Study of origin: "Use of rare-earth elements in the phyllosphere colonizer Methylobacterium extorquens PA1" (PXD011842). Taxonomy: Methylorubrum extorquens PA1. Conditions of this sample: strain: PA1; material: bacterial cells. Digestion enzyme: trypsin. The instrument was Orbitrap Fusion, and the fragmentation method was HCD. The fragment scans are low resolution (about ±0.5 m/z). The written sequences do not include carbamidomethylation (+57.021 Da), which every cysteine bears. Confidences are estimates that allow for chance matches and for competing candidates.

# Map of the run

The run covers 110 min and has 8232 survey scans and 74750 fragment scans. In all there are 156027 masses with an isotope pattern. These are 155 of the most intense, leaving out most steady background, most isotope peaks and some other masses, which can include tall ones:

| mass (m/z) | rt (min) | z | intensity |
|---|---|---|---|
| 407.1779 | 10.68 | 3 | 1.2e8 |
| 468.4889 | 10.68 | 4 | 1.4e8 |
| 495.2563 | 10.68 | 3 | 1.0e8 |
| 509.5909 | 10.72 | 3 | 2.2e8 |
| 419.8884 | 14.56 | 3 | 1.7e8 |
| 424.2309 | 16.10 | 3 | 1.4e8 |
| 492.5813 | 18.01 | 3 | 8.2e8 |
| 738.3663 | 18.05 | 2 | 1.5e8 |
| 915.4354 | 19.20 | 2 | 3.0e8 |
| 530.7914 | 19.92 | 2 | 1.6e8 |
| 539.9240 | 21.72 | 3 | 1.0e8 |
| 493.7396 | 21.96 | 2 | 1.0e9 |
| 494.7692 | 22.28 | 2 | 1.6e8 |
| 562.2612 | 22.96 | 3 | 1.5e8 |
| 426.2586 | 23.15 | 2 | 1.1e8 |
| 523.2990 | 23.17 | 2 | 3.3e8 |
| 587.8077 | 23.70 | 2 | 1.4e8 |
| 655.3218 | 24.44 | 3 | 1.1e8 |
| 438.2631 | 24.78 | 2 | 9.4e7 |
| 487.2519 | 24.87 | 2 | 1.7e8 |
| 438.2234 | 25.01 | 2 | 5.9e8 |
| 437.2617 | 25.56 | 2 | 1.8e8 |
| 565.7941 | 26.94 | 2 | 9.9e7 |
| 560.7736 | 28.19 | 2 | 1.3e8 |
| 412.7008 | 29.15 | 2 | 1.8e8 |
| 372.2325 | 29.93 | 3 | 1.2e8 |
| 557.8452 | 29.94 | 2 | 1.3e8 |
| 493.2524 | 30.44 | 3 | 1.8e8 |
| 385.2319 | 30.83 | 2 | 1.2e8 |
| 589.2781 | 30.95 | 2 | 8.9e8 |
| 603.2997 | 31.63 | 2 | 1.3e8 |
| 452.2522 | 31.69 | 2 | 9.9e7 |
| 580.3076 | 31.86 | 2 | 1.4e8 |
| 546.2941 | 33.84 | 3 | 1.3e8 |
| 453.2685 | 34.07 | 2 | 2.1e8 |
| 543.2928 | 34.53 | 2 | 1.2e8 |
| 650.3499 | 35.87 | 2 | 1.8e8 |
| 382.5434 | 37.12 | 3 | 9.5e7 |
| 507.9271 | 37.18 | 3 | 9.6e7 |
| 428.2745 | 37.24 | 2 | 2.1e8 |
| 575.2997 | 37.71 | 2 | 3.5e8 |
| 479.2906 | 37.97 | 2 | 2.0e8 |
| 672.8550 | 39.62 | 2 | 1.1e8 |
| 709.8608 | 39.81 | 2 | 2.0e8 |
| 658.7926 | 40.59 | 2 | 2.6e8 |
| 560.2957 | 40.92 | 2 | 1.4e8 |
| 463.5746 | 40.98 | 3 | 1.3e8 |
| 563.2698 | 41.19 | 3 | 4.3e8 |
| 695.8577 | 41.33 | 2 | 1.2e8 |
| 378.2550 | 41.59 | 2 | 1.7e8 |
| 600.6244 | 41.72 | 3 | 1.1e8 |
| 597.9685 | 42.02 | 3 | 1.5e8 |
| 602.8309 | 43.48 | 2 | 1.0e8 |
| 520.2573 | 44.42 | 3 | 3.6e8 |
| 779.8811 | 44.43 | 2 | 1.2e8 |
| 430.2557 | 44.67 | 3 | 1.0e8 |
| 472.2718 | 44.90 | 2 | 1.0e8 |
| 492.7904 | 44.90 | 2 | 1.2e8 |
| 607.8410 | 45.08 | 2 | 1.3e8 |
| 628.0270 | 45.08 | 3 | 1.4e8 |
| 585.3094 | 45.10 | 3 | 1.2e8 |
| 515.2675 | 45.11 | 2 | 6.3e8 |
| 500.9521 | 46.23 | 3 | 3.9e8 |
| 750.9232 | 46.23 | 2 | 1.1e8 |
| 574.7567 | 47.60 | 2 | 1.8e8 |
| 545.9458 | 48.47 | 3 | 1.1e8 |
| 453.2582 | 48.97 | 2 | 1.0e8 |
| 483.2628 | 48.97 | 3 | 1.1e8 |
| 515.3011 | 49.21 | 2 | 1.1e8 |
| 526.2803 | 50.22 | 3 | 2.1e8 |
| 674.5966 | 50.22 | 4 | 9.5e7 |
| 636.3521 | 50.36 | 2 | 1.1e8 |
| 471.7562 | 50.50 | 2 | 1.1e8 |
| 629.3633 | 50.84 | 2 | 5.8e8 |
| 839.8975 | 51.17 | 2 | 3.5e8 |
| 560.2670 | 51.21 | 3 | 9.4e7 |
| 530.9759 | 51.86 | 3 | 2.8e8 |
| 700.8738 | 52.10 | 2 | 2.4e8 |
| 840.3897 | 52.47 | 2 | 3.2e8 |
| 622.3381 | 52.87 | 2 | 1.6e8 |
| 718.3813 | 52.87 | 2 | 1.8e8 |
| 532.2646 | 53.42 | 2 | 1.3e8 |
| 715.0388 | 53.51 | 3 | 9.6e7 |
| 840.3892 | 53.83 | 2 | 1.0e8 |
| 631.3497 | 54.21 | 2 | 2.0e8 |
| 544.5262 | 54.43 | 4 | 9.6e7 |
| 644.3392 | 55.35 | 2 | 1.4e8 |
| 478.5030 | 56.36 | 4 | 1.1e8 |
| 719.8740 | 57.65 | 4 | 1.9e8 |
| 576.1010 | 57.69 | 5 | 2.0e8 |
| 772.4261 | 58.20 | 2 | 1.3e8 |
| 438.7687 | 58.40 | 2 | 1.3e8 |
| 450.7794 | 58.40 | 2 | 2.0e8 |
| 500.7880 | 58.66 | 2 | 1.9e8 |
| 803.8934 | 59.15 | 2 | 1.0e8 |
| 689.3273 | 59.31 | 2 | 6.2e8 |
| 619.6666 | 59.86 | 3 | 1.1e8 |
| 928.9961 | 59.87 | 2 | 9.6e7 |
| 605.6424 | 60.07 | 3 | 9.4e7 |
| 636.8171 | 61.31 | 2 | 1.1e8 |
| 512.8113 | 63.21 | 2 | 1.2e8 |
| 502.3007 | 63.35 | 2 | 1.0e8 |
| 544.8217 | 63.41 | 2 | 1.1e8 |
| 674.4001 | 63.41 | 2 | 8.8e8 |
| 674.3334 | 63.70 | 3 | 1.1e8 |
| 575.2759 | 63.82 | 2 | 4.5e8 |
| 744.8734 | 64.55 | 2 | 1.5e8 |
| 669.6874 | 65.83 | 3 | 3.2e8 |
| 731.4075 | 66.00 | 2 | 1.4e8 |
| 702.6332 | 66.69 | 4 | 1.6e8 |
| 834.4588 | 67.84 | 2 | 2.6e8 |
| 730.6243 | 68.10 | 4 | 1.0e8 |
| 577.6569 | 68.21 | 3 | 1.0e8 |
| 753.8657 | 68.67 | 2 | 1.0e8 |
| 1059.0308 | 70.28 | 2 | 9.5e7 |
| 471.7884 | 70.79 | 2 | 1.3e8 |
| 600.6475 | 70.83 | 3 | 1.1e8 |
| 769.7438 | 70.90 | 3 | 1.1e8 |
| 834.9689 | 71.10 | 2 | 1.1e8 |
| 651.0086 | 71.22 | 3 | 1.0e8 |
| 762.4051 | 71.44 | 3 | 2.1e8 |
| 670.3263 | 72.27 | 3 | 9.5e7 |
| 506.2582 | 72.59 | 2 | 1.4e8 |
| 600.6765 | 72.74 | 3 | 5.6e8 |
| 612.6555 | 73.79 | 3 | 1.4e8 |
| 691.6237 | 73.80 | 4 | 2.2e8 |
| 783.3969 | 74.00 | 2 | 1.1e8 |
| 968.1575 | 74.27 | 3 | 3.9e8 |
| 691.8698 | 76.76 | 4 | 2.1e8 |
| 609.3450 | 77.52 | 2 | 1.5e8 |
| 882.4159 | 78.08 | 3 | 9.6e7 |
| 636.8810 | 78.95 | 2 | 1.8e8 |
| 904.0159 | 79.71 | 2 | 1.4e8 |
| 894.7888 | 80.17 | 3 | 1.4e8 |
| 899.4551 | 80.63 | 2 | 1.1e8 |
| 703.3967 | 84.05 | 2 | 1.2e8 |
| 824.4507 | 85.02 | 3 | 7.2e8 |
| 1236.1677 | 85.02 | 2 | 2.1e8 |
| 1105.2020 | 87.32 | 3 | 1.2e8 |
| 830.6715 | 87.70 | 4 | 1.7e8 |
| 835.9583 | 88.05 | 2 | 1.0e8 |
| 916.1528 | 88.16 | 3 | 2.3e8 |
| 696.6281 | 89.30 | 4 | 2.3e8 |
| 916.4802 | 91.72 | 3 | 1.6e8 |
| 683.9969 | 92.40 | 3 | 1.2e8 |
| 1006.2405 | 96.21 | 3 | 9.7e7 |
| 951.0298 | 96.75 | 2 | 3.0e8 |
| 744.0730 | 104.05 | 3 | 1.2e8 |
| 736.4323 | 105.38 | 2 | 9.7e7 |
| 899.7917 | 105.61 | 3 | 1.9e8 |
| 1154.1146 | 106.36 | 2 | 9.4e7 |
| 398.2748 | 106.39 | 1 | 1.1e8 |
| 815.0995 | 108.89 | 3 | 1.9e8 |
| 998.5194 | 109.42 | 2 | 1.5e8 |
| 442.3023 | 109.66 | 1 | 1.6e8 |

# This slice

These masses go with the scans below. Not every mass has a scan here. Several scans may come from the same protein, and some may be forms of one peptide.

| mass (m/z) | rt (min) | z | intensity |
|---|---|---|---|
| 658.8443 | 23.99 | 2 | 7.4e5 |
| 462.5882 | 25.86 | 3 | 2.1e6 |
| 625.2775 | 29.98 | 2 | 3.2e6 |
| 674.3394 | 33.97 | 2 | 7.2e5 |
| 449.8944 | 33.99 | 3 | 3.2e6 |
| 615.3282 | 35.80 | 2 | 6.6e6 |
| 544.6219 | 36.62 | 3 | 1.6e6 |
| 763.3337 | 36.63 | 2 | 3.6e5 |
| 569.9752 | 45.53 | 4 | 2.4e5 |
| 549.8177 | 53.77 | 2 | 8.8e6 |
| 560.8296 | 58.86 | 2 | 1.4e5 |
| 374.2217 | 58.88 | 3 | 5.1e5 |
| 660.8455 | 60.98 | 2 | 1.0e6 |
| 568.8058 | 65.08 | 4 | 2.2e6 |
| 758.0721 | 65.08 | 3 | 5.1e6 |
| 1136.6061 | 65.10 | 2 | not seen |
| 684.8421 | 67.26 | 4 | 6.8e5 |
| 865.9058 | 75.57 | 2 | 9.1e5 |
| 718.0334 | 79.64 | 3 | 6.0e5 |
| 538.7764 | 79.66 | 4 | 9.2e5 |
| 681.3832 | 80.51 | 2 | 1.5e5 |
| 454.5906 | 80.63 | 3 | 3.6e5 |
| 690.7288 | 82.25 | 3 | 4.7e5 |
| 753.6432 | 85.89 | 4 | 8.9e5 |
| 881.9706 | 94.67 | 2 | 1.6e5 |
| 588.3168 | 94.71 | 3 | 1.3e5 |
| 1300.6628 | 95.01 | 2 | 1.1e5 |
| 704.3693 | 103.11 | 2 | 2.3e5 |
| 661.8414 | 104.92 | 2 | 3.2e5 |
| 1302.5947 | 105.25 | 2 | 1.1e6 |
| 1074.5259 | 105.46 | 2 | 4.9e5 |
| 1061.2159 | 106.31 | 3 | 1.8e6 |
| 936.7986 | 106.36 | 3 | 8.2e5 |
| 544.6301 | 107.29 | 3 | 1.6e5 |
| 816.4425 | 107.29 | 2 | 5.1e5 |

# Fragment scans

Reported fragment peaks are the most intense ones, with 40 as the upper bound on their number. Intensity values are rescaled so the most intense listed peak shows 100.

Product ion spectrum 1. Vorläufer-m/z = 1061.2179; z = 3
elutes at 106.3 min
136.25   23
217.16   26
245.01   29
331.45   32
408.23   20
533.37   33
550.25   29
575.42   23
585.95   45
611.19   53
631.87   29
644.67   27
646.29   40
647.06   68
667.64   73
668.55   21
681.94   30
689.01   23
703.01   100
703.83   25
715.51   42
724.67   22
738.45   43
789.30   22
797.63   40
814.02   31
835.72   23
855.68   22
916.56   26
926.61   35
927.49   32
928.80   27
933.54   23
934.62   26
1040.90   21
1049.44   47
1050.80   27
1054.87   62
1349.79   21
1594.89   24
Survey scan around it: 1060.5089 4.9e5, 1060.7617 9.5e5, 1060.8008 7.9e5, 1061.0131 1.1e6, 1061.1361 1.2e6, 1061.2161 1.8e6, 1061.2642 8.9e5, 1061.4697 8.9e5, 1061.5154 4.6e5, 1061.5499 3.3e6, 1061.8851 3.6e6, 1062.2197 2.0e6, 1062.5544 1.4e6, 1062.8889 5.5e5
First choice: ALAATDNRIPFYAALPFSTIDWTLSDGVR (0.90)
From: Methylthioribose-1-phosphate isomerase (mtnA, B7KZ66, Methylorubrum extorquens)
What each peak is: 331.45 (y3) | 533.37 (y5) | 646.29 (y6) | 933.54 (y8) | 631.87 (y11^2) | 1349.79 (y12) | 797.63 (y14^2) | 926.61 (b9) | 585.95 (b11^2) | 667.64 (b12^2) | 703.01 (b13^2) | 738.45 (b14^2) | 136.25 (Imm-Y)

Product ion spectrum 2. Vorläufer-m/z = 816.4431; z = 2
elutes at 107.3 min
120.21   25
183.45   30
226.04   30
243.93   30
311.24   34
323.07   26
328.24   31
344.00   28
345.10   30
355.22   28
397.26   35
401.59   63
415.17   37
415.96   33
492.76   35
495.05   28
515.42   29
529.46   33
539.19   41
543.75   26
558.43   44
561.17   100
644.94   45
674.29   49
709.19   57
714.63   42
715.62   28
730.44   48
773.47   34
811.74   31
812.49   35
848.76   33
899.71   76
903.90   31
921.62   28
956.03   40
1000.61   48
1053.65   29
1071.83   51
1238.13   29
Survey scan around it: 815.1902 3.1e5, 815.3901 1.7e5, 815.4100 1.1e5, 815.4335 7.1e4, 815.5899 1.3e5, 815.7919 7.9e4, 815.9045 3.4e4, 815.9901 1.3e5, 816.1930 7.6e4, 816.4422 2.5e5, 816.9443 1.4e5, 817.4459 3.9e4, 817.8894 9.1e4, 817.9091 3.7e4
First choice: GFLDGAATAIADQLLR (0.90)
From: AI-2E family transporter (TK0001_0748, A0A2N9AJJ9, Methylorubrum extorquens)
What each peak is: 401.59 (y3) | 529.46 (y4) | 899.71 (y8) | 1000.61 (y9) | 1071.83 (y10) | 714.63 (y14^2) | 561.17 (b6) | 1053.65 (y10-18) | 120.21 (Imm-F)

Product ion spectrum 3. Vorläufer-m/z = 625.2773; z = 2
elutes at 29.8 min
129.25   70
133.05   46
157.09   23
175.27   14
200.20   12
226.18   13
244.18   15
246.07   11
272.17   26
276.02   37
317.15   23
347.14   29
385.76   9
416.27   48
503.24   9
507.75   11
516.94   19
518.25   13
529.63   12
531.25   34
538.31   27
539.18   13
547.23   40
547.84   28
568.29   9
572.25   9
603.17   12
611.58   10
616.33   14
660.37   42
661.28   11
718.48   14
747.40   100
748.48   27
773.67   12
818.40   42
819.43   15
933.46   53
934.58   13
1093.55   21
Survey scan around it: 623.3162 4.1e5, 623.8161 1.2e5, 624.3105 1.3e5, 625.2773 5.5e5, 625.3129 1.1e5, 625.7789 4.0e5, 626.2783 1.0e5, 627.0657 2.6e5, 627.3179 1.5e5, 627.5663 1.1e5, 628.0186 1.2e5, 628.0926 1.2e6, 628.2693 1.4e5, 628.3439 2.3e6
First choice: GVCDASEDGLAR (0.99)
From: a variant or close relative of Methylthioribose-1-phosphate isomerase (mtnA, B7KZ66, Methylorubrum extorquens)
What each peak is: 175.27 (y1) | 246.07 (y2) | 416.27 (y4) | 531.25 (y5) | 660.37 (y6) | 747.40 (y7) | 818.40 (y8) | 933.46 (y9) | 1093.55 (y10) | 547.23 (y10^2) | 157.09 (b2) | 317.15 (b3) | 503.24 (b5) | 572.25 (b6-18) | 129.25 (a2) | 616.33 (precursor-18^2) | 661.28 (y6 iso1) | 748.48 (y7 iso1) | 819.43 (y8 iso1) | 934.58 (y9 iso1)

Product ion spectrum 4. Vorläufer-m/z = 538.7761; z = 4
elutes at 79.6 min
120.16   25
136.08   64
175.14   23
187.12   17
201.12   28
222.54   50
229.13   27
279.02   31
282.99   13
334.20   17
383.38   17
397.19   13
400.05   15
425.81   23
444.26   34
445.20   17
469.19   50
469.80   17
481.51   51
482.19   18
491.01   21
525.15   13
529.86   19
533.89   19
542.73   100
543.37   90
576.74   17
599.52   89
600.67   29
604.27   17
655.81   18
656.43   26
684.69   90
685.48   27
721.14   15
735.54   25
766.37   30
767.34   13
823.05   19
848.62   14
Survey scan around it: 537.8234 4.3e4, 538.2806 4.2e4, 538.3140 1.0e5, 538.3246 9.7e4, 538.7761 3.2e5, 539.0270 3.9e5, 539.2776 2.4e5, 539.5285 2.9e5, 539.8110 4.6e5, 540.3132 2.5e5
First choice: ETYDLYGILFSGHPDLRR (0.99)
From: NADH-quinone oxidoreductase subunit C (nuoC, A9W1N1, Methylorubrum extorquens)
What each peak is: 175.14 (y1) | 444.26 (y3) | 656.43 (y5) | 425.81 (y7^2) | 542.73 (y9^2) | 599.52 (y10^2) | 400.05 (y10^3) | 655.81 (y11^2) | 684.69 (y12^2) | 766.37 (y13^2) | 604.27 (b5-18) | 120.16 (Imm-F) | 136.08 (Imm-Y)

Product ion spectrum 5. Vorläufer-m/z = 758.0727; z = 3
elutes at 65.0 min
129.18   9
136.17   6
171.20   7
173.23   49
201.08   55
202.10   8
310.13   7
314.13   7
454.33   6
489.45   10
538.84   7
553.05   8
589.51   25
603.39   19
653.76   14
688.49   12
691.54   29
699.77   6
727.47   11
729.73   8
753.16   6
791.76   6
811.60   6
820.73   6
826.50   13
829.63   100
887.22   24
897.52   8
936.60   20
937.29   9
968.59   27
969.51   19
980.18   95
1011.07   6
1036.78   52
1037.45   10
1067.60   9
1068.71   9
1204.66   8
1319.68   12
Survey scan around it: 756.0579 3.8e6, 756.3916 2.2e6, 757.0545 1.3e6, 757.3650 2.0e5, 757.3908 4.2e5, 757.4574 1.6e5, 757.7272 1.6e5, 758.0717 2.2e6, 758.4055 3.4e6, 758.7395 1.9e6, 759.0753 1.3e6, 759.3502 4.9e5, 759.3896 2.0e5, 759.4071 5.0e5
First choice: SIISVDPLKDHVAAVSCGIYK (0.99)
From: Ribonuclease PH (rph, A9VZR7, Methylorubrum extorquens)
What each peak is: 310.13 (y2) | 727.47 (y6) | 826.50 (y7) | 897.52 (y8) | 968.59 (y9) | 1067.60 (y10) | 1204.66 (y11) | 1319.68 (y12) | 829.63 (y15^2) | 887.22 (y16^2) | 980.18 (y18^2) | 653.76 (y18^3) | 1036.78 (y19^2) | 691.54 (y19^3) | 201.08 (b2) | 314.13 (b3) | 1068.71 (b10) | 688.49 (b13^2) | 129.18 (y1-18) | 820.73 (y15-18^2) | 173.23 (a2) | 936.60 (y17^2 or b9-17) | 136.17 (Imm-Y) | 969.51 (y9 iso1)

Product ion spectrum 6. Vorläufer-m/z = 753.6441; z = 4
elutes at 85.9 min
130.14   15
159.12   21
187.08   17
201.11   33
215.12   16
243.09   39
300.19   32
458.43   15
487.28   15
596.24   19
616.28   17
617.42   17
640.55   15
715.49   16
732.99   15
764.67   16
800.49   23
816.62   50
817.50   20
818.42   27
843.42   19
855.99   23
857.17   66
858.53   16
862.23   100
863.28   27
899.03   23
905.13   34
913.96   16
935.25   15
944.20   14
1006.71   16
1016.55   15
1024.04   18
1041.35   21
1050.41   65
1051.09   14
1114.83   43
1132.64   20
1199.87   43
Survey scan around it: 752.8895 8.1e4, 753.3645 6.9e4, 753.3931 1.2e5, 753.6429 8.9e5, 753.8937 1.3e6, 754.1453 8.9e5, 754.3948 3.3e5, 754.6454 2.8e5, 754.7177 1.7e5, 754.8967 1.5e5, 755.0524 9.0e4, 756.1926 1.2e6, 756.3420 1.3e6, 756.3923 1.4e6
First choice: ADLEGQGIESWLGKPWIDTVTVESRPK (0.99)
From: Transcriptional regulator PpsR (ppsR, A0A1S1P639, Methylorubrum extorquens)
What each peak is: 201.11 (y3^2) | 487.28 (y4) | 616.28 (y5) | 715.49 (y6) | 816.62 (y7) | 458.43 (y8^2) | 1016.55 (y9) | 764.67 (y13^2) | 857.17 (y15^2) | 913.96 (y16^2) | 1006.71 (y17^2) | 1050.41 (y18^2) | 1114.83 (y19^2) | 1199.87 (y21^2) | 800.49 (y21^3) | 862.23 (y23^3) | 905.13 (y24^3) | 187.08 (b2) | 300.19 (b3) | 215.12 (b4^2) | 130.14 (y1-17) | 596.24 (b6-18) | 159.12 (Imm-W) | 817.50 (y7 iso1)

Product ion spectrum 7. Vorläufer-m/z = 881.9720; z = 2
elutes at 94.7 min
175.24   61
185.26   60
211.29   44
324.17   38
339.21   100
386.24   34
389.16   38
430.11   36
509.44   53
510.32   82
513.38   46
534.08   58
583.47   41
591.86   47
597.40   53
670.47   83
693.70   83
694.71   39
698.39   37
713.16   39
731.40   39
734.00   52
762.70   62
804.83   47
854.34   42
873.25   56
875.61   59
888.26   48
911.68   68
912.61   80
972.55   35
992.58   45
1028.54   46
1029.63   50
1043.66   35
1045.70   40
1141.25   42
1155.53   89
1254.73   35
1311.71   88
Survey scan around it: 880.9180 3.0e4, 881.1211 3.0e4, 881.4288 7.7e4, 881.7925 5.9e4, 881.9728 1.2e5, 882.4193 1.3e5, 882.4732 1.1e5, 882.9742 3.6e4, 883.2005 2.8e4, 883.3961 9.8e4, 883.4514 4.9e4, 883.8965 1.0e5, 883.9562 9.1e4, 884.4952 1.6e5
First choice: GAPLIGVTAAYGMALAMR (0.90)
From: Methylthioribose-1-phosphate isomerase (mtnA, B7KZ66, Methylorubrum extorquens)
What each peak is: 175.24 (y1) | 912.61 (y8) | 1155.53 (y11) | 1254.73 (y12) | 1311.71 (y13) | 713.16 (y14^2) | 339.21 (b4) | 509.44 (b6) | 731.40 (y7-18) | 873.25 (precursor-18^2)

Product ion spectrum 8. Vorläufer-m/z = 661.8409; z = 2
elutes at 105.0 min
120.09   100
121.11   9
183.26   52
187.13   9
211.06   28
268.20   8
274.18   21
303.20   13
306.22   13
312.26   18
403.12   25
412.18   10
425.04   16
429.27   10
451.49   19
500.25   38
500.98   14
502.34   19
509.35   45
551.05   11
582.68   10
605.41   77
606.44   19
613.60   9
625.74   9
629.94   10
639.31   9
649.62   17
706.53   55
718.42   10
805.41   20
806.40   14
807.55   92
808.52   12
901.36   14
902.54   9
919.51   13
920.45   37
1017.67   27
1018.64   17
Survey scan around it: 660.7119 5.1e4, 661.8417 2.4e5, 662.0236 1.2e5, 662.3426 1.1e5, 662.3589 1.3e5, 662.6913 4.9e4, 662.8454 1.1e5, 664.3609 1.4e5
First choice: (+43.01)-DFPLTGFVEVR (0.80)
From: NADH-quinone oxidoreductase subunit C (nuoC, A9W1N1, Methylorubrum extorquens), if the peptide is right
What each peak is: 274.18 (y2) | 502.34 (y4) | 649.62 (y5) | 706.53 (y6) | 807.55 (y7) | 1017.67 (y9) | 509.35 (y9^2) | 306.22 (b2) | 403.12 (b3 or y3) | 920.45 (y8 or b8) | 120.09 (Imm-F) | 808.52 (y7 iso1) | 1018.64 (y9 iso1)

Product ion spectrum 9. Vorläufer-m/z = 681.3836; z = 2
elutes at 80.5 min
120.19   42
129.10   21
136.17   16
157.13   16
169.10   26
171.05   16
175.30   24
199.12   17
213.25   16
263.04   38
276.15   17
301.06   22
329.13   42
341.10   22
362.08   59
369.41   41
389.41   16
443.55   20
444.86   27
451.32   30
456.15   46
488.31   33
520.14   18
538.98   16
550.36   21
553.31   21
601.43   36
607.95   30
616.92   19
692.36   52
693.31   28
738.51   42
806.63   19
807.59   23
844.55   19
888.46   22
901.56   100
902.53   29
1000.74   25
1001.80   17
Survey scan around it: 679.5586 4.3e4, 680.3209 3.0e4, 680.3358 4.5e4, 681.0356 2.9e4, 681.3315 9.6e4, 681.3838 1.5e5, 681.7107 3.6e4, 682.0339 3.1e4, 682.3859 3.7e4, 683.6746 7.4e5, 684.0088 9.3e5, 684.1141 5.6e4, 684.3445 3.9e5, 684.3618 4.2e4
First choice: FDVVYHLLSLR (0.99)
From: NADH-quinone oxidoreductase subunit C (nuoC, A9W1N1, Methylorubrum extorquens)
What each peak is: 175.30 (y1) | 488.31 (y4) | 601.43 (y5) | 738.51 (y6) | 901.56 (y7) | 451.32 (y7^2) | 1000.74 (y8) | 550.36 (y9^2) | 607.95 (y10^2) | 263.04 (b2) | 362.08 (b3) | 157.13 (y1-18) | 136.17 (Imm-Y) | 902.53 (y7 iso1) | 1001.80 (y8 iso1)

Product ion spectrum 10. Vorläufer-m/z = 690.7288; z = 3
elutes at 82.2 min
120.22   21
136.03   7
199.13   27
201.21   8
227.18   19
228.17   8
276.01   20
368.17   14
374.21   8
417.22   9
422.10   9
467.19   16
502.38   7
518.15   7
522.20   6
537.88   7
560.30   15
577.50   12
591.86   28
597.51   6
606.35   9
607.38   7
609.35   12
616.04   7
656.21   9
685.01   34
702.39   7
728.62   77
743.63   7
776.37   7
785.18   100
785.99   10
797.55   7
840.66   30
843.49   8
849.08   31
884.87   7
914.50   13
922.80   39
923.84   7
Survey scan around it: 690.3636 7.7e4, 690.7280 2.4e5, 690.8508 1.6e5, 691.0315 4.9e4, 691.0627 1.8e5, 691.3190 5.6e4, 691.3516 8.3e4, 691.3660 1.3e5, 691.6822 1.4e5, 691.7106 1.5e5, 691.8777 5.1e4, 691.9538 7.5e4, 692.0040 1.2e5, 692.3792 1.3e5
First choice: LLFQLSGEPVLVVDAGTRR (0.90)
From: Transcriptional regulator PpsR (ppsR, A0A1S1P639, Methylorubrum extorquens)
What each peak is: 560.30 (y5) | 591.86 (y11^2) | 656.21 (y12^2) | 728.62 (y14^2) | 785.18 (y15^2) | 849.08 (y16^2) | 922.80 (y17^2) | 227.18 (b2) | 374.21 (b3) | 502.38 (b4) | 702.39 (b6) | 597.51 (b5-18) | 199.13 (a2) | 120.22 (Imm-F)

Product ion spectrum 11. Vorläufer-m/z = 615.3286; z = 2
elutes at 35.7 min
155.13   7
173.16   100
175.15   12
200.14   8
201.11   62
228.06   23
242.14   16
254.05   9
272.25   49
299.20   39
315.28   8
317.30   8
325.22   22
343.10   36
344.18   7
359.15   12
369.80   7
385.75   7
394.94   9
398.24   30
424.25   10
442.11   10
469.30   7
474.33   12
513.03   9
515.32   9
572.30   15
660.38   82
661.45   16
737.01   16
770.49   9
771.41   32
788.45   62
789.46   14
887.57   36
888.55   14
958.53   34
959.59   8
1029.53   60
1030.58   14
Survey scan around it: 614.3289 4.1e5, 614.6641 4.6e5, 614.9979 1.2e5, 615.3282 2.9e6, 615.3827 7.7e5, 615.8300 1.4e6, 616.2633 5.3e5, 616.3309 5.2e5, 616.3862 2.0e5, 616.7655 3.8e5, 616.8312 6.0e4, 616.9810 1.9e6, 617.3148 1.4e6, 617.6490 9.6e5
First choice: TVAAVQGEDALR (0.99)
From: NADH-quinone oxidoreductase subunit C (nuoC, A9W1N1, Methylorubrum extorquens)
What each peak is: 175.15 (y1) | 359.15 (y3) | 474.33 (y4) | 660.38 (y6) | 788.45 (y7) | 394.94 (y7^2) | 887.57 (y8) | 958.53 (y9) | 1029.53 (y10) | 515.32 (y10^2) | 201.11 (b2) | 272.25 (b3) | 343.10 (b4) | 770.49 (y7-18) | 771.41 (y7-17) | 385.75 (y7-18^2) | 254.05 (b3-18) | 325.22 (b4-18) | 424.25 (b5-18) | 173.16 (a2) | 315.28 (a4) | 661.45 (y6 iso1) | 789.46 (y7 iso1) | 888.55 (y8 iso1) | 959.59 (y9 iso1) | 1030.58 (y10 iso1)

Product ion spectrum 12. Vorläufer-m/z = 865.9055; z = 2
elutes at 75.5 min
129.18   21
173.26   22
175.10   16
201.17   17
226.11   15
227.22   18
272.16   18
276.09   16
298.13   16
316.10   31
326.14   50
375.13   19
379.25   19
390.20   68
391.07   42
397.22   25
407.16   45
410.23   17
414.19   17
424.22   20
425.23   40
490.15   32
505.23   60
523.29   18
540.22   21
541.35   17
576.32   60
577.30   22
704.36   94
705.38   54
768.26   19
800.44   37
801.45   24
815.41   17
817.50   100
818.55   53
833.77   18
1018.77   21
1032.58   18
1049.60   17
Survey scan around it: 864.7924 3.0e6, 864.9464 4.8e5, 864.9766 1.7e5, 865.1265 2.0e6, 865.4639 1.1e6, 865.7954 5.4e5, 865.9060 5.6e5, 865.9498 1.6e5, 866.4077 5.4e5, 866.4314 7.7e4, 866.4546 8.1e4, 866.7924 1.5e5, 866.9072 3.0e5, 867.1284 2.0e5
First choice: (-17.03)-QITVDCDVIQADGGTR (0.99)
From: Ribonuclease PH (rph, A9VZR7, Methylorubrum extorquens)
What each peak is: 175.10 (y1) | 276.09 (y2) | 390.20 (y4) | 505.23 (y5) | 576.32 (y6) | 704.36 (y7) | 817.50 (y8) | 326.14 (b3) | 425.23 (b4) | 540.22 (b5) | 815.41 (b7) | 407.16 (b4-18) | 523.29 (b5-17) | 298.13 (a3) | 397.22 (a4) | 577.30 (y6 iso1) | 705.38 (y7 iso1) | 818.55 (y8 iso1)

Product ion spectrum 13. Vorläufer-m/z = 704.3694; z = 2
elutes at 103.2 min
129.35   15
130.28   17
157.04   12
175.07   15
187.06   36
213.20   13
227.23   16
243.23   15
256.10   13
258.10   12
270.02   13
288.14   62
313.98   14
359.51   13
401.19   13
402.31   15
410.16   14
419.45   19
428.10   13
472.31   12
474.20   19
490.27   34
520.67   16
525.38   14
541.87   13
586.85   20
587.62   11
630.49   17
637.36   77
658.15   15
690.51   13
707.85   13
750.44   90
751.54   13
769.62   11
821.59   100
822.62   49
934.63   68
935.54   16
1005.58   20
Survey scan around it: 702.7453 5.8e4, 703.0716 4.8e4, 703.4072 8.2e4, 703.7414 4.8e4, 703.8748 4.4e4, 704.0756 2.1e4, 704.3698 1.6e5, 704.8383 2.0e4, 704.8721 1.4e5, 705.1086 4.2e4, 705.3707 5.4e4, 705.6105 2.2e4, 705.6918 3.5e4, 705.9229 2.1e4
First choice: GETDALALFAMLR (0.99)
From: Transcriptional regulator PpsR (ppsR, A0A1S1P639, Methylorubrum extorquens)
What each peak is: 175.07 (y1) | 490.27 (y4) | 637.36 (y5) | 750.44 (y6) | 821.59 (y7) | 934.63 (y8) | 1005.58 (y9) | 187.06 (b2) | 474.20 (b5) | 157.04 (y1-18) | 401.19 (y3-18) | 472.31 (y4-18) | 270.02 (b3-18) | 288.14 (b3 or y2) | 751.54 (y6 iso1) | 822.62 (y7 iso1) | 935.54 (y8 iso1)

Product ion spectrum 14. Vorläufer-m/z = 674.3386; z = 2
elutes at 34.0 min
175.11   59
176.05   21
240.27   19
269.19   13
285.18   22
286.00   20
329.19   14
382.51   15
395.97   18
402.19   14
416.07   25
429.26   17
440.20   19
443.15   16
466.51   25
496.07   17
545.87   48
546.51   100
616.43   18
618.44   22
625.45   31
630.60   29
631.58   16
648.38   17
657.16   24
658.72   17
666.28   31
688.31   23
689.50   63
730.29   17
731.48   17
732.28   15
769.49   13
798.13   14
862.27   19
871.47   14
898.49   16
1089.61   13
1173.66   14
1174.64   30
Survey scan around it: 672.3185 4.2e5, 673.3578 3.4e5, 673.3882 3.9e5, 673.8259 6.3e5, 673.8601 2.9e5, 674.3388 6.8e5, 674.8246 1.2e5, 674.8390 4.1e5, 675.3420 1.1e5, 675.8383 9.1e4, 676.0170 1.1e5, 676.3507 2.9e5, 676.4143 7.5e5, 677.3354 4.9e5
First choice: AADAMRDVTLER (0.99)
From: Ribonuclease PH (rph, A9VZR7, Methylorubrum extorquens)
What each peak is: 175.11 (y1) | 545.87 (y9^2) | 329.19 (b4) | 616.43 (b6) | 466.51 (b9^2) | 1173.66 (b11) | 871.47 (y7-17) | 240.27 (b3-18) | 666.28 (precursor-17^2)

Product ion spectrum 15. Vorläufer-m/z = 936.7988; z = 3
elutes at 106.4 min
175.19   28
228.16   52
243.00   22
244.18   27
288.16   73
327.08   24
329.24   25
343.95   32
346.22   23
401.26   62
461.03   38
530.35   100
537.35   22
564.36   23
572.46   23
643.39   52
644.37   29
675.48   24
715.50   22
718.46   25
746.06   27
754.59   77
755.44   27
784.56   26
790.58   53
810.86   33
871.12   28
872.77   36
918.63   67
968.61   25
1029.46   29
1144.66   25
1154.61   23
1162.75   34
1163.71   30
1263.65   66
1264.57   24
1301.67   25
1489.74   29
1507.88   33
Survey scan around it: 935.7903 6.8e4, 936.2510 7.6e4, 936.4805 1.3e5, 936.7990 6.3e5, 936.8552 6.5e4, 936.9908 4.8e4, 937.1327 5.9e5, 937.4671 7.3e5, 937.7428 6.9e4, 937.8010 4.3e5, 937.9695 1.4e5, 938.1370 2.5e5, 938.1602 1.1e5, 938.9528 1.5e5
First choice: GGIVEVQGTAEMEPFTDEQFLELLR (0.99)
From: Ribonuclease PH (rph, A9VZR7, Methylorubrum extorquens)
What each peak is: 175.19 (y1) | 288.16 (y2) | 401.26 (y3) | 530.35 (y4) | 643.39 (y5) | 790.58 (y6) | 918.63 (y7) | 1162.75 (y9) | 1263.65 (y10) | 1507.88 (y12) | 754.59 (y12^2) | 228.16 (b3) | 327.08 (b4) | 1301.67 (b13) | 1029.46 (y8-18) | 1144.66 (y9-18) | 1489.74 (y12-18) | 537.35 (b6-18) | 1154.61 (b12-18) | 872.77 (b17-18^2) | 644.37 (y5 iso1) | 1163.71 (y9 iso1) | 1264.57 (y10 iso1)

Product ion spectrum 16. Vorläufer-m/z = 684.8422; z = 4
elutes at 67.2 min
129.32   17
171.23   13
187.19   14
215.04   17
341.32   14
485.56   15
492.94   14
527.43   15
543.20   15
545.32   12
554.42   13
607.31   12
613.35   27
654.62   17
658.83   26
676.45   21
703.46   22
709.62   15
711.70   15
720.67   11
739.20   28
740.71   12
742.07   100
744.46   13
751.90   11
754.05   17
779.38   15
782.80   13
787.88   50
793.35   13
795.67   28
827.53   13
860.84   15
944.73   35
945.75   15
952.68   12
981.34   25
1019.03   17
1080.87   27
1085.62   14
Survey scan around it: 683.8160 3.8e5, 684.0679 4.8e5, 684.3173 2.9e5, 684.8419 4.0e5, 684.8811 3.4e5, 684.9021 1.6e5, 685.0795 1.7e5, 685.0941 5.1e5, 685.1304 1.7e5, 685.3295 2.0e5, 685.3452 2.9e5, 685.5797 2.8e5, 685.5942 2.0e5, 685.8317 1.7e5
First choice: VTHGGDAAFYQPSEDRIVMPPRHR (0.90)
From: DUF1738 domain-containing protein (KEC54_19520, A0AAX3WCU7, Methylorubrum extorquens)
What each peak is: 793.35 (y6) | 703.46 (y11^2) | 795.67 (y13^2) | 1085.62 (y18^2) | 787.88 (b15^2) | 779.38 (b15-18^2)

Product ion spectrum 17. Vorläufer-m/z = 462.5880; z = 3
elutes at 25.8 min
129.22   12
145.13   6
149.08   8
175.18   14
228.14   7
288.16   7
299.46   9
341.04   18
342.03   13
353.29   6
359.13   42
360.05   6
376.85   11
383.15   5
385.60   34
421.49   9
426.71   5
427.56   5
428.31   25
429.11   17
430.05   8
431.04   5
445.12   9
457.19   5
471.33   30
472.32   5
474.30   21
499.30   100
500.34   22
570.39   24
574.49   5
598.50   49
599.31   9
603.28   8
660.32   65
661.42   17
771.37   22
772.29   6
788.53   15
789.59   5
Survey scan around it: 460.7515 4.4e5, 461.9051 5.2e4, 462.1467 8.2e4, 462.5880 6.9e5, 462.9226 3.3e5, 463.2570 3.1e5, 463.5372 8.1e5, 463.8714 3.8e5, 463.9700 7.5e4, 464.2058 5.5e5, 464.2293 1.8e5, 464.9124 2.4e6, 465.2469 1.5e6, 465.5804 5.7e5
Against scan 11, this peptide measures about 156.10 Da heavier. Recurring here: scan 11's y1, y3, y4, y6 and y7. Shifted by that mass: scan 11's b3 to 428.31 (b4 here), b4 to 499.30 (b5 here).
First choice: RTVAAVQGEDALR (0.99)
From: NADH-quinone oxidoreductase subunit C (nuoC, A9W1N1, Methylorubrum extorquens)
What each peak is: 175.18 (y1) | 288.16 (y2) | 359.13 (y3) | 474.30 (y4) | 603.28 (y5) | 660.32 (y6) | 788.53 (y7) | 428.31 (b4) | 499.30 (b5) | 598.50 (b6) | 771.37 (y7-17) | 129.22 (a1) | 360.05 (y3 iso1) | 500.34 (b5 iso1) | 599.31 (b6 iso1) | 661.42 (y6 iso1) | 772.29 (y7-17 iso1) | 789.59 (y7 iso1)

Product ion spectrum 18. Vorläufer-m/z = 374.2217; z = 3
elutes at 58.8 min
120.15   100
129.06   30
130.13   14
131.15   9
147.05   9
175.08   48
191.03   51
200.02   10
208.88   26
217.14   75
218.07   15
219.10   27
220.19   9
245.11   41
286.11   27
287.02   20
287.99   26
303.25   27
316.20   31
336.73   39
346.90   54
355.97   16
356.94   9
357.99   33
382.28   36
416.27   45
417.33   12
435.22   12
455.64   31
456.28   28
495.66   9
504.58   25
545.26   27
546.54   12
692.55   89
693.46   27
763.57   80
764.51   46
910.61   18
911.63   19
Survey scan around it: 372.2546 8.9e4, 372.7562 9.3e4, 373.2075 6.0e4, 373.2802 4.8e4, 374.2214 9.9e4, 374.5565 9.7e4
First choice: LPFAFELKR (0.99)
From: Methylthioribose-1-phosphate isomerase (mtnA, B7KZ66, Methylorubrum extorquens)
What each peak is: 175.08 (y1) | 303.25 (y2) | 416.27 (y3) | 208.88 (y3^2) | 545.26 (y4) | 692.55 (y5) | 346.90 (y5^2) | 763.57 (y6) | 382.28 (y6^2) | 910.61 (y7) | 455.64 (y7^2) | 504.58 (y8^2) | 336.73 (y8^3) | 357.99 (b3) | 286.11 (y2-17) | 120.15 (Imm-F) | 417.33 (y3 iso1) | 693.46 (y5 iso1) | 764.51 (y6 iso1)

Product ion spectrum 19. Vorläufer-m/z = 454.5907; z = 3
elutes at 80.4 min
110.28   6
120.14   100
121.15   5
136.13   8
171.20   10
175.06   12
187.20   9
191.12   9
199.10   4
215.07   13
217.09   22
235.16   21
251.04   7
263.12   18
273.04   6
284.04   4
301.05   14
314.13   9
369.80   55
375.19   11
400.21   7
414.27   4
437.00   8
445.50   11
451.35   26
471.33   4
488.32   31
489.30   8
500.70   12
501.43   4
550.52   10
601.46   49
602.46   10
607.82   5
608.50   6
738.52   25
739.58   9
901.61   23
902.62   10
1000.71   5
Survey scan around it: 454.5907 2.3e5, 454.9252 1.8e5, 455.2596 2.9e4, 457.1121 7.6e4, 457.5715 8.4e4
The same neutral mass as scan 9, at another charge and at about the same time. Shared peaks include that scan's y4, y5, y6, y7, y7^2, y8, y9^2 and y10^2.
First choice: FDVVYHLLSLR (0.99)
From: NADH-quinone oxidoreductase subunit C (nuoC, A9W1N1, Methylorubrum extorquens)
What each peak is: 175.06 (y1) | 375.19 (y3) | 488.32 (y4) | 601.46 (y5) | 738.52 (y6) | 369.80 (y6^2) | 901.61 (y7) | 451.35 (y7^2) | 1000.71 (y8) | 500.70 (y8^2) | 550.52 (y9^2) | 607.82 (y10^2) | 263.12 (b2) | 471.33 (y4-17) | 235.16 (a2) | 110.28 (Imm-H) | 120.14 (Imm-F) | 136.13 (Imm-Y) | 489.30 (y4 iso1) | 602.46 (y5 iso1) | 739.58 (y6 iso1) | 902.62 (y7 iso1)

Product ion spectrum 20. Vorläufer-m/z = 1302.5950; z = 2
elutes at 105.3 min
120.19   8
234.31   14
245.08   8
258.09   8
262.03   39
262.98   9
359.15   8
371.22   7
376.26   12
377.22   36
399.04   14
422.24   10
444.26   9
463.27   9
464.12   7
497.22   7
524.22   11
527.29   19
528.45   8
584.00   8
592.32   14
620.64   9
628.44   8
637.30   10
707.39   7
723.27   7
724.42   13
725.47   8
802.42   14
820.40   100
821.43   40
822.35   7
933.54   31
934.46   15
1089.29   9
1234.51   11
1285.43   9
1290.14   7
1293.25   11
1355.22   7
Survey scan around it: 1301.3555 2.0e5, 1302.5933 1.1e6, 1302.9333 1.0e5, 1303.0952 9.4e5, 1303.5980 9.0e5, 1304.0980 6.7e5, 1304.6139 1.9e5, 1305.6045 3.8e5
First choice: NFDFLSPWEGTDYVLPGDEKTSS (0.90)
From: NADH-quinone oxidoreductase subunit C (nuoC, A9W1N1, Methylorubrum extorquens)
What each peak is: 422.24 (y4) | 723.27 (y7) | 820.40 (y8) | 933.54 (y9) | 262.03 (b2) | 377.22 (b3) | 524.22 (b4) | 637.30 (b5) | 724.42 (b6) | 802.42 (y8-18) | 245.08 (b2-17) | 359.15 (b3-18) | 707.39 (b6-17) | 120.19 (Imm-F) | 725.47 (b6 iso1) | 934.46 (y9 iso1)

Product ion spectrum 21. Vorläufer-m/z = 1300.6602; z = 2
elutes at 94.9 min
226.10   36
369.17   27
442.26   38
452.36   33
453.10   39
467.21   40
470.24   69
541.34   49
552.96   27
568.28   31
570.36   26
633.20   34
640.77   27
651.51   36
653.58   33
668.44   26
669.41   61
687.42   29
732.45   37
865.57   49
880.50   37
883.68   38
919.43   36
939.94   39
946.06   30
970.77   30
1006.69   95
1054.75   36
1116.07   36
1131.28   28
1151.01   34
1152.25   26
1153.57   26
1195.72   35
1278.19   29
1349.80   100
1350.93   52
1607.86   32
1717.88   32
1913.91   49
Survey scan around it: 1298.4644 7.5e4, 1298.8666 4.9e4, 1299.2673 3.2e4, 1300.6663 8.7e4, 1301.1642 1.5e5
First choice: VQTDAATPVPSAIPVFPAANWYER (0.90)
From: NADH-quinone oxidoreductase subunit C (nuoC, A9W1N1, Methylorubrum extorquens)
What each peak is: 467.21 (y3) | 653.58 (y4) | 1006.69 (y8) | 1153.57 (y9) | 1349.80 (y11) | 1717.88 (y15) | 1913.91 (y17) | 687.42 (b7) | 883.68 (b9) | 568.28 (b6-18) | 669.41 (b7-18) | 865.57 (b9-18) | 1350.93 (y11 iso1)

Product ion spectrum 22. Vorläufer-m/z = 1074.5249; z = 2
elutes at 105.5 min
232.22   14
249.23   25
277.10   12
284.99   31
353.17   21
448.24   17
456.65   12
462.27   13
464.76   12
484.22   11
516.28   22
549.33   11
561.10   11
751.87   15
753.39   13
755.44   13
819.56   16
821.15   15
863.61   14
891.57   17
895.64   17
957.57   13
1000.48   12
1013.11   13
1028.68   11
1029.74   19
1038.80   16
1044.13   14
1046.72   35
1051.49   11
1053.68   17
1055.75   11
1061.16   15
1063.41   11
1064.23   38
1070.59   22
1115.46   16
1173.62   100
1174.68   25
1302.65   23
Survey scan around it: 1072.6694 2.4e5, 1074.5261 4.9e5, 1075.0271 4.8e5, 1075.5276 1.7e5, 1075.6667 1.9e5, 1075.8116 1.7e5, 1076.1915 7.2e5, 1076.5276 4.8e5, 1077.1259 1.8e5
First choice: GNLYLDGLEPWAELDMVGR (0.90)
From: MOSC domain-containing protein (KEC54_13175, A0AAX3WLF3, Methylorubrum extorquens)
What each peak is: 232.22 (y2) | 462.27 (y4) | 819.56 (y7) | 1173.62 (y10) | 1302.65 (y11) | 448.24 (b4) | 957.57 (b9-18) | 1174.68 (y10 iso1)

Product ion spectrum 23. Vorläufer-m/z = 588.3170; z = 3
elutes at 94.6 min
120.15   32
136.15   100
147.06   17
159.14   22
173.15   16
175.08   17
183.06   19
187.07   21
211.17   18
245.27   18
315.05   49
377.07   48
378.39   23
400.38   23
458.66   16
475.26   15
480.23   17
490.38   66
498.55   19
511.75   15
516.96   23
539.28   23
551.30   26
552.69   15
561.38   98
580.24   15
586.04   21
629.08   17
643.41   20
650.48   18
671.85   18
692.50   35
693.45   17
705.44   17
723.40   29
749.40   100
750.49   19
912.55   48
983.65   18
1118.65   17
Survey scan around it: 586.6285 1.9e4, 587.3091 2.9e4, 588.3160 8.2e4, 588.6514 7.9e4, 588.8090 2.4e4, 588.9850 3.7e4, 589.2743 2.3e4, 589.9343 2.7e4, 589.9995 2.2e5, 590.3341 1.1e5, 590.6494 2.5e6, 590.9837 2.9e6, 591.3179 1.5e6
First choice: GAPLIGVTAAYGMALAMR (0.90)
From: Methylthioribose-1-phosphate isomerase (mtnA, B7KZ66, Methylorubrum extorquens)
What each peak is: 175.08 (y1) | 377.07 (y3) | 490.38 (y4) | 561.38 (y5) | 692.50 (y6) | 749.40 (y7) | 912.55 (y8) | 983.65 (y9) | 136.15 (Imm-Y) | 693.45 (y6 iso1) | 750.49 (y7 iso1)

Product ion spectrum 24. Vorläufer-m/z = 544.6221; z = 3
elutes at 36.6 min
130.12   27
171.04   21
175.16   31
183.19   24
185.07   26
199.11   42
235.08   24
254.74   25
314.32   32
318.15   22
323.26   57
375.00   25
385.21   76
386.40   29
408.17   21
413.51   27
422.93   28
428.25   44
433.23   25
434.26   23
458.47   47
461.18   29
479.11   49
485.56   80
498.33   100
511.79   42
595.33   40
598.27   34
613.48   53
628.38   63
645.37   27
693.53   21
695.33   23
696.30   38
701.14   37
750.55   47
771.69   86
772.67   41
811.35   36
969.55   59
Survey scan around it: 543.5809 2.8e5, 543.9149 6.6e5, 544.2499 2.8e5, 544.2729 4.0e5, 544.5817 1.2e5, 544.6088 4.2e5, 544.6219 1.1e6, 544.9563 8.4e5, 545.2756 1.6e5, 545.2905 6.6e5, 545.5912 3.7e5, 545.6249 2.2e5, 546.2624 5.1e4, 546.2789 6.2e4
First choice: QVNHPSPTGTDLPIR (0.99)
From: Transcriptional regulator PpsR (ppsR, A0A1S1P639, Methylorubrum extorquens)
What each peak is: 175.16 (y1) | 385.21 (y3) | 498.33 (y4) | 613.48 (y5) | 771.69 (y7) | 969.55 (y9) | 485.56 (y9^2) | 479.11 (b4) | 461.18 (b4-18) | 645.37 (b6-18) | 314.32 (a3) | 772.67 (y7 iso1)

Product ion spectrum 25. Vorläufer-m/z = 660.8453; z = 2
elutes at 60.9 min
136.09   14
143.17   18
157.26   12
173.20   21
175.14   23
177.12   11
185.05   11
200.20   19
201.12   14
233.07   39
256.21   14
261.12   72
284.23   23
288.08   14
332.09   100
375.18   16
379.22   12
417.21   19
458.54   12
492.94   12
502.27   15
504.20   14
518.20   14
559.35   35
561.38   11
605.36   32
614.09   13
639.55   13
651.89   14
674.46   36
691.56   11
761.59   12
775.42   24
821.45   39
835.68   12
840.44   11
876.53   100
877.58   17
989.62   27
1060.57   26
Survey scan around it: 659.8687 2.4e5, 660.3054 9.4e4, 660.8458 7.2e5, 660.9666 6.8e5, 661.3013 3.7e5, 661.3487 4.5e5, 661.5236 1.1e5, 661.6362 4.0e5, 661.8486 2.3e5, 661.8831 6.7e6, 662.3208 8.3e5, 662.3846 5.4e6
First choice: MEAITTN(+0.98)GITLR (0.98)
From: NADH-quinone oxidoreductase subunit C (nuoC, A9W1N1, Methylorubrum extorquens)
What each peak is: 175.14 (y1) | 288.08 (y2) | 502.27 (y4) | 559.35 (y5) | 674.46 (y6) | 775.42 (y7) | 876.53 (y8) | 989.62 (y9) | 1060.57 (y10) | 261.12 (b2) | 332.09 (b3) | 379.22 (y7-18^2) | 233.07 (a2) | 417.21 (a4) | 518.20 (a5) | 651.89 (precursor-18^2) | 877.58 (y8 iso1)

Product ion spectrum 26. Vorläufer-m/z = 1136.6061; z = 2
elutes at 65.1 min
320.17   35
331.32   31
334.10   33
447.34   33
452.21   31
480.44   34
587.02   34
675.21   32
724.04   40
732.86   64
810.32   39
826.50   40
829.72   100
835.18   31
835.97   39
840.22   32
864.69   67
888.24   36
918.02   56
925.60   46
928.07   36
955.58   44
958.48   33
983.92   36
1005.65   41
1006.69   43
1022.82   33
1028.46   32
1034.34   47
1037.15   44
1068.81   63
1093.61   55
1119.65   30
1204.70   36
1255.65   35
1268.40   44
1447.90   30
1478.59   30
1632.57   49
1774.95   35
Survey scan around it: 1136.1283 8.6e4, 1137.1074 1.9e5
Same neutral mass as scan 5, at another charge and at about the same time. The peaks in common include that scan's b10, y7, y11 and y15^2.
First choice: SIISVDPLKDHVAAVSCGIYK (0.90)
From: Ribonuclease PH (rph, A9VZR7, Methylorubrum extorquens)
What each peak is: 480.44 (y4) | 826.50 (y7) | 1204.70 (y11) | 1447.90 (y13) | 829.72 (y15^2) | 1068.81 (b10) | 1774.95 (b17-18) | 925.60 (b18^2 or a9)

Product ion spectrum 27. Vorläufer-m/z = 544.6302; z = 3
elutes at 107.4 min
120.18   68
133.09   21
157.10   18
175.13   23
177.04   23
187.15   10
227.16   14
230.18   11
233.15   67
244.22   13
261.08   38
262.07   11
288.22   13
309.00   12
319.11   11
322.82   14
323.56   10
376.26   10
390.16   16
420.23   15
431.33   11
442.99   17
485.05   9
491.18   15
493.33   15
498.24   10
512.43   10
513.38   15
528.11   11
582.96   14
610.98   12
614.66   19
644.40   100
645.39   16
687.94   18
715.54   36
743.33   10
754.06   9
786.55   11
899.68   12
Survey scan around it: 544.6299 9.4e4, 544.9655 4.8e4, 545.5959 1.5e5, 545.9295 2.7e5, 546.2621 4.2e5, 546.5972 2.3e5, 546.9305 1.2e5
First choice: GFLDGAATAIADQLLR (0.90)
From: AI-2E family transporter (TK0001_0748, A0A2N9AJJ9, Methylorubrum extorquens)
What each peak is: 175.13 (y1) | 288.22 (y2) | 644.40 (y5) | 322.82 (y5^2) | 715.54 (y6) | 899.68 (y8) | 157.10 (y1-18) | 512.43 (y4-17) | 187.15 (b2-18) | 177.04 (a2) | 120.18 (Imm-F) | 645.39 (y5 iso1)

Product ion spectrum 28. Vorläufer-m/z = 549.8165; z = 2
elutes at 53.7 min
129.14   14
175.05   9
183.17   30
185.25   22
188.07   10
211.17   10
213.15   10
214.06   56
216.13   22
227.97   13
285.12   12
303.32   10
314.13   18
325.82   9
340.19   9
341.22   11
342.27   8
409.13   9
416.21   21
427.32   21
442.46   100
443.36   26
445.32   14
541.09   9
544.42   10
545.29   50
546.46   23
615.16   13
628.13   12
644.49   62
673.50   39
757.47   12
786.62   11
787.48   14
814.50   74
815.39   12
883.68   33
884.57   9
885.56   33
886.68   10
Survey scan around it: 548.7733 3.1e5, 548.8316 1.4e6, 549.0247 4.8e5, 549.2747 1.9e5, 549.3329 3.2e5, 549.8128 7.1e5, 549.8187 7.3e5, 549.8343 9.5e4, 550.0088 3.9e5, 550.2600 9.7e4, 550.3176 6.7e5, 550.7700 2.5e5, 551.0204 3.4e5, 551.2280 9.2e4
First choice: GGVAGLVELQR (0.99)
From: Ribonuclease PH (rph, A9VZR7, Methylorubrum extorquens)
What each peak is: 175.05 (y1) | 303.32 (y2) | 416.21 (y3) | 545.29 (y4) | 644.49 (y5) | 757.47 (y6) | 814.50 (y7) | 885.56 (y8) | 214.06 (b3) | 285.12 (b4) | 541.09 (precursor-18^2) | 546.46 (y4 iso1) | 815.39 (y7 iso1) | 886.68 (y8 iso1)

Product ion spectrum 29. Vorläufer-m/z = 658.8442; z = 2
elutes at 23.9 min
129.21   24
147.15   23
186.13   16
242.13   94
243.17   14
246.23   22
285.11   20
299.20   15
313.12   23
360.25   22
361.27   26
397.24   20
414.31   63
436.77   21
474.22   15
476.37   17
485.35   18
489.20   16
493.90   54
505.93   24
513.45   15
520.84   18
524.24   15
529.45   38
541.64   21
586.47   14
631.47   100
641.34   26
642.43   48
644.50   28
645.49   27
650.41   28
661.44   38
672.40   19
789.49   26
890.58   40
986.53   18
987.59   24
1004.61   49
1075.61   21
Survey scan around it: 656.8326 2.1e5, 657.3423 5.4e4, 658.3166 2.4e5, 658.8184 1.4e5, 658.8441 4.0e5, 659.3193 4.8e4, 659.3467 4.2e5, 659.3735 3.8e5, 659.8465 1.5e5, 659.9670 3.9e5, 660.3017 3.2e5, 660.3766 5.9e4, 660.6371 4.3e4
First choice: GALANTQTAEAAAK (0.99)
From: NADH-quinone oxidoreductase subunit M (KEC54_06115, A0AAX3WIE7, Methylorubrum extorquens)
What each peak is: 147.15 (y1) | 360.25 (y4) | 489.20 (y5) | 661.44 (y7) | 789.49 (y8) | 890.58 (y9) | 1004.61 (y10) | 1075.61 (y11) | 242.13 (b3) | 313.12 (b4) | 436.77 (y9-18^2) | 986.53 (y10-18) | 987.59 (y10-17) | 493.90 (y10-18^2) | 529.45 (y11-18^2) | 129.21 (b2 or y1-18)

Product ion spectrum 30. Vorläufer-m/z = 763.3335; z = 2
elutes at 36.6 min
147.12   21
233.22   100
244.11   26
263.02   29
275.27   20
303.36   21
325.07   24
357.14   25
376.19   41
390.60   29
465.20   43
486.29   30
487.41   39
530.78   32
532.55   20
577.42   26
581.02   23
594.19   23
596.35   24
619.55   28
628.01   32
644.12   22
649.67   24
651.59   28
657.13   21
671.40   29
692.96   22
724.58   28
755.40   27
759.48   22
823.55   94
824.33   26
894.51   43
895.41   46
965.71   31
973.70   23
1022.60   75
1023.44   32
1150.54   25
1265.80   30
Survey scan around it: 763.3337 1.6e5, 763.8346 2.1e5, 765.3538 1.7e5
First choice: LFDGAGAAGDGESACK (0.99)
From: AI-2E family transporter (TK0001_0748, A0A2N9AJJ9, Methylorubrum extorquens)
What each peak is: 147.12 (y1) | 465.20 (y4) | 594.19 (y5) | 651.59 (y6) | 823.55 (y8) | 894.51 (y9) | 965.71 (y10) | 1022.60 (y11) | 1150.54 (y13) | 1265.80 (y14) | 376.19 (b3) | 577.42 (y5-17) | 486.29 (b5-18) | 233.22 (a2) | 1023.44 (y11 iso1)

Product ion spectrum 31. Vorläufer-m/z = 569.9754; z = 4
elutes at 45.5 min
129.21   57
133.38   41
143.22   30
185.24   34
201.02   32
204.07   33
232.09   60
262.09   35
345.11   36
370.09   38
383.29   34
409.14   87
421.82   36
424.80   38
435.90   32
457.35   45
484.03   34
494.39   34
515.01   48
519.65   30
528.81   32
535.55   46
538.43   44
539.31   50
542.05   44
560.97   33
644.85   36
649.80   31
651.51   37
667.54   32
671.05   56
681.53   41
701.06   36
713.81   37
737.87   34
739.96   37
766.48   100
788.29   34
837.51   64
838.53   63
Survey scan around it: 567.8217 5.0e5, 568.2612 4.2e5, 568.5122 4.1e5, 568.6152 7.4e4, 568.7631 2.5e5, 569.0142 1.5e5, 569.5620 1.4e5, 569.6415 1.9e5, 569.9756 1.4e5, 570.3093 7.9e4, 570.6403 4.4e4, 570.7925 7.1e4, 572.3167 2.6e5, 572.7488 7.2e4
First choice: unassigned

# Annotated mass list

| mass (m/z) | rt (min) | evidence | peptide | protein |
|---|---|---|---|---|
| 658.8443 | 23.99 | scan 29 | GALANTQTAEAAAK | NADH-quinone oxidoreductase subunit M (A0AAX3WIE7) |
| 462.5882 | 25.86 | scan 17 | RTVAAVQGEDALR | nuoC |
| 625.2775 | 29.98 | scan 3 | GVCDASEDGLAR | a variant or close relative of mtnA |
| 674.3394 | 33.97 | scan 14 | AADAMRDVTLER | rph |
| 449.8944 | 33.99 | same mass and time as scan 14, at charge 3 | AADAMRDVTLER | rph |
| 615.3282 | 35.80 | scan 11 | TVAAVQGEDALR | nuoC |
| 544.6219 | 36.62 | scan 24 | QVNHPSPTGTDLPIR | ppsR |
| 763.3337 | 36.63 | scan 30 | LFDGAGAAGDGESACK | AI-2E family transporter (A0A2N9AJJ9) |
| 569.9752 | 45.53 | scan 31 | unlabelled | - |
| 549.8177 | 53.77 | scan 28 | GGVAGLVELQR | rph |
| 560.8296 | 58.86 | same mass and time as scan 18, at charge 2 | LPFAFELKR | mtnA |
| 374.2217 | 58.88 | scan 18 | LPFAFELKR | mtnA |
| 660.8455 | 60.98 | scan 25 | MEAITTN(+0.98)GITLR | nuoC |
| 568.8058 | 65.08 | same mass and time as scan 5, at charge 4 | SIISVDPLKDHVAAVSCGIYK | rph |
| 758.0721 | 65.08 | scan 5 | SIISVDPLKDHVAAVSCGIYK | rph |
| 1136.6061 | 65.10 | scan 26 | SIISVDPLKDHVAAVSCGIYK | rph |
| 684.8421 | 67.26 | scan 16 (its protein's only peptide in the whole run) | VTHGGDAAFYQPSEDRIVMPPRHR | DUF1738 domain-containing protein (A0AAX3WCU7) (rests on one peptide) |
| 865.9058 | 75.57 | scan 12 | (-17.03)-QITVDCDVIQADGGTR | rph |
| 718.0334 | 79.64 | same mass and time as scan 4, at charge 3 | ETYDLYGILFSGHPDLRR | nuoC |
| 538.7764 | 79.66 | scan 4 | ETYDLYGILFSGHPDLRR | nuoC |
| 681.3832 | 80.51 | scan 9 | FDVVYHLLSLR | nuoC |
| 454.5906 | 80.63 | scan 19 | FDVVYHLLSLR | nuoC |
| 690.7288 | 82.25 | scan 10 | LLFQLSGEPVLVVDAGTRR | ppsR |
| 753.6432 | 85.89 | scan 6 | ADLEGQGIESWLGKPWIDTVTVESRPK | ppsR |
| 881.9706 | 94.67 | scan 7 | GAPLIGVTAAYGMALAMR | mtnA |
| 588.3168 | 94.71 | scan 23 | GAPLIGVTAAYGMALAMR | mtnA |
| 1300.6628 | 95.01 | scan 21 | VQTDAATPVPSAIPVFPAANWYER | nuoC |
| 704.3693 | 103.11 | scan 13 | GETDALALFAMLR | ppsR |
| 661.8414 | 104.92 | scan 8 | (+43.01)-DFPLTGFVEVR (uncertain) | nuoC, if the peptide is right |
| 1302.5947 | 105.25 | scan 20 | NFDFLSPWEGTDYVLPGDEKTSS | nuoC |
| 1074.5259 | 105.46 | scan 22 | GNLYLDGLEPWAELDMVGR | MOSC domain-containing protein (A0AAX3WLF3) |
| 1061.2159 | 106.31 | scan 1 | ALAATDNRIPFYAALPFSTIDWTLSDGVR | mtnA |
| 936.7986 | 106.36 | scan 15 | GGIVEVQGTAEMEPFTDEQFLELLR | rph |
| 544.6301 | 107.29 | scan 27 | GFLDGAATAIADQLLR | AI-2E family transporter (A0A2N9AJJ9) |
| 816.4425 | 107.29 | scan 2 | GFLDGAATAIADQLLR | AI-2E family transporter (A0A2N9AJJ9) |

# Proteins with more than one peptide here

- Scans 1, 3, 7, 18 and 23: 4 peptides of Methylthioribose-1-phosphate isomerase (mtnA, B7KZ66, Methylorubrum extorquens) or of its close relatives.
- Scans 2, 27 and 30: 2 peptides of AI-2E family transporter (TK0001_0748, A0A2N9AJJ9, Methylorubrum extorquens). These scans cover residues 493-508 and 537-552 of its 679 residues.
- Scans 4, 9, 11, 17, 19, 20, 21 and 25: 7 peptides of NADH-quinone oxidoreductase subunit C (nuoC, A9W1N1, Methylorubrum extorquens). These scans cover residues 1-25, 91-101, 110-151 and 197-219 of its 219 residues. Scan 8 may belong here too.
- Scans 5, 12, 14, 15, 26 and 28: 5 peptides of Ribonuclease PH (rph, A9VZR7, Methylorubrum extorquens). These scans cover residues 7-18, 111-126, 148-168, 195-219 and 223-233 of its 237 residues.
- Scans 6, 10, 13 and 24: 4 peptides of Transcriptional regulator PpsR (ppsR, A0A1S1P639, Methylorubrum extorquens). These scans cover residues 59-85, 103-117, 169-187 and 337-349 of its 486 residues.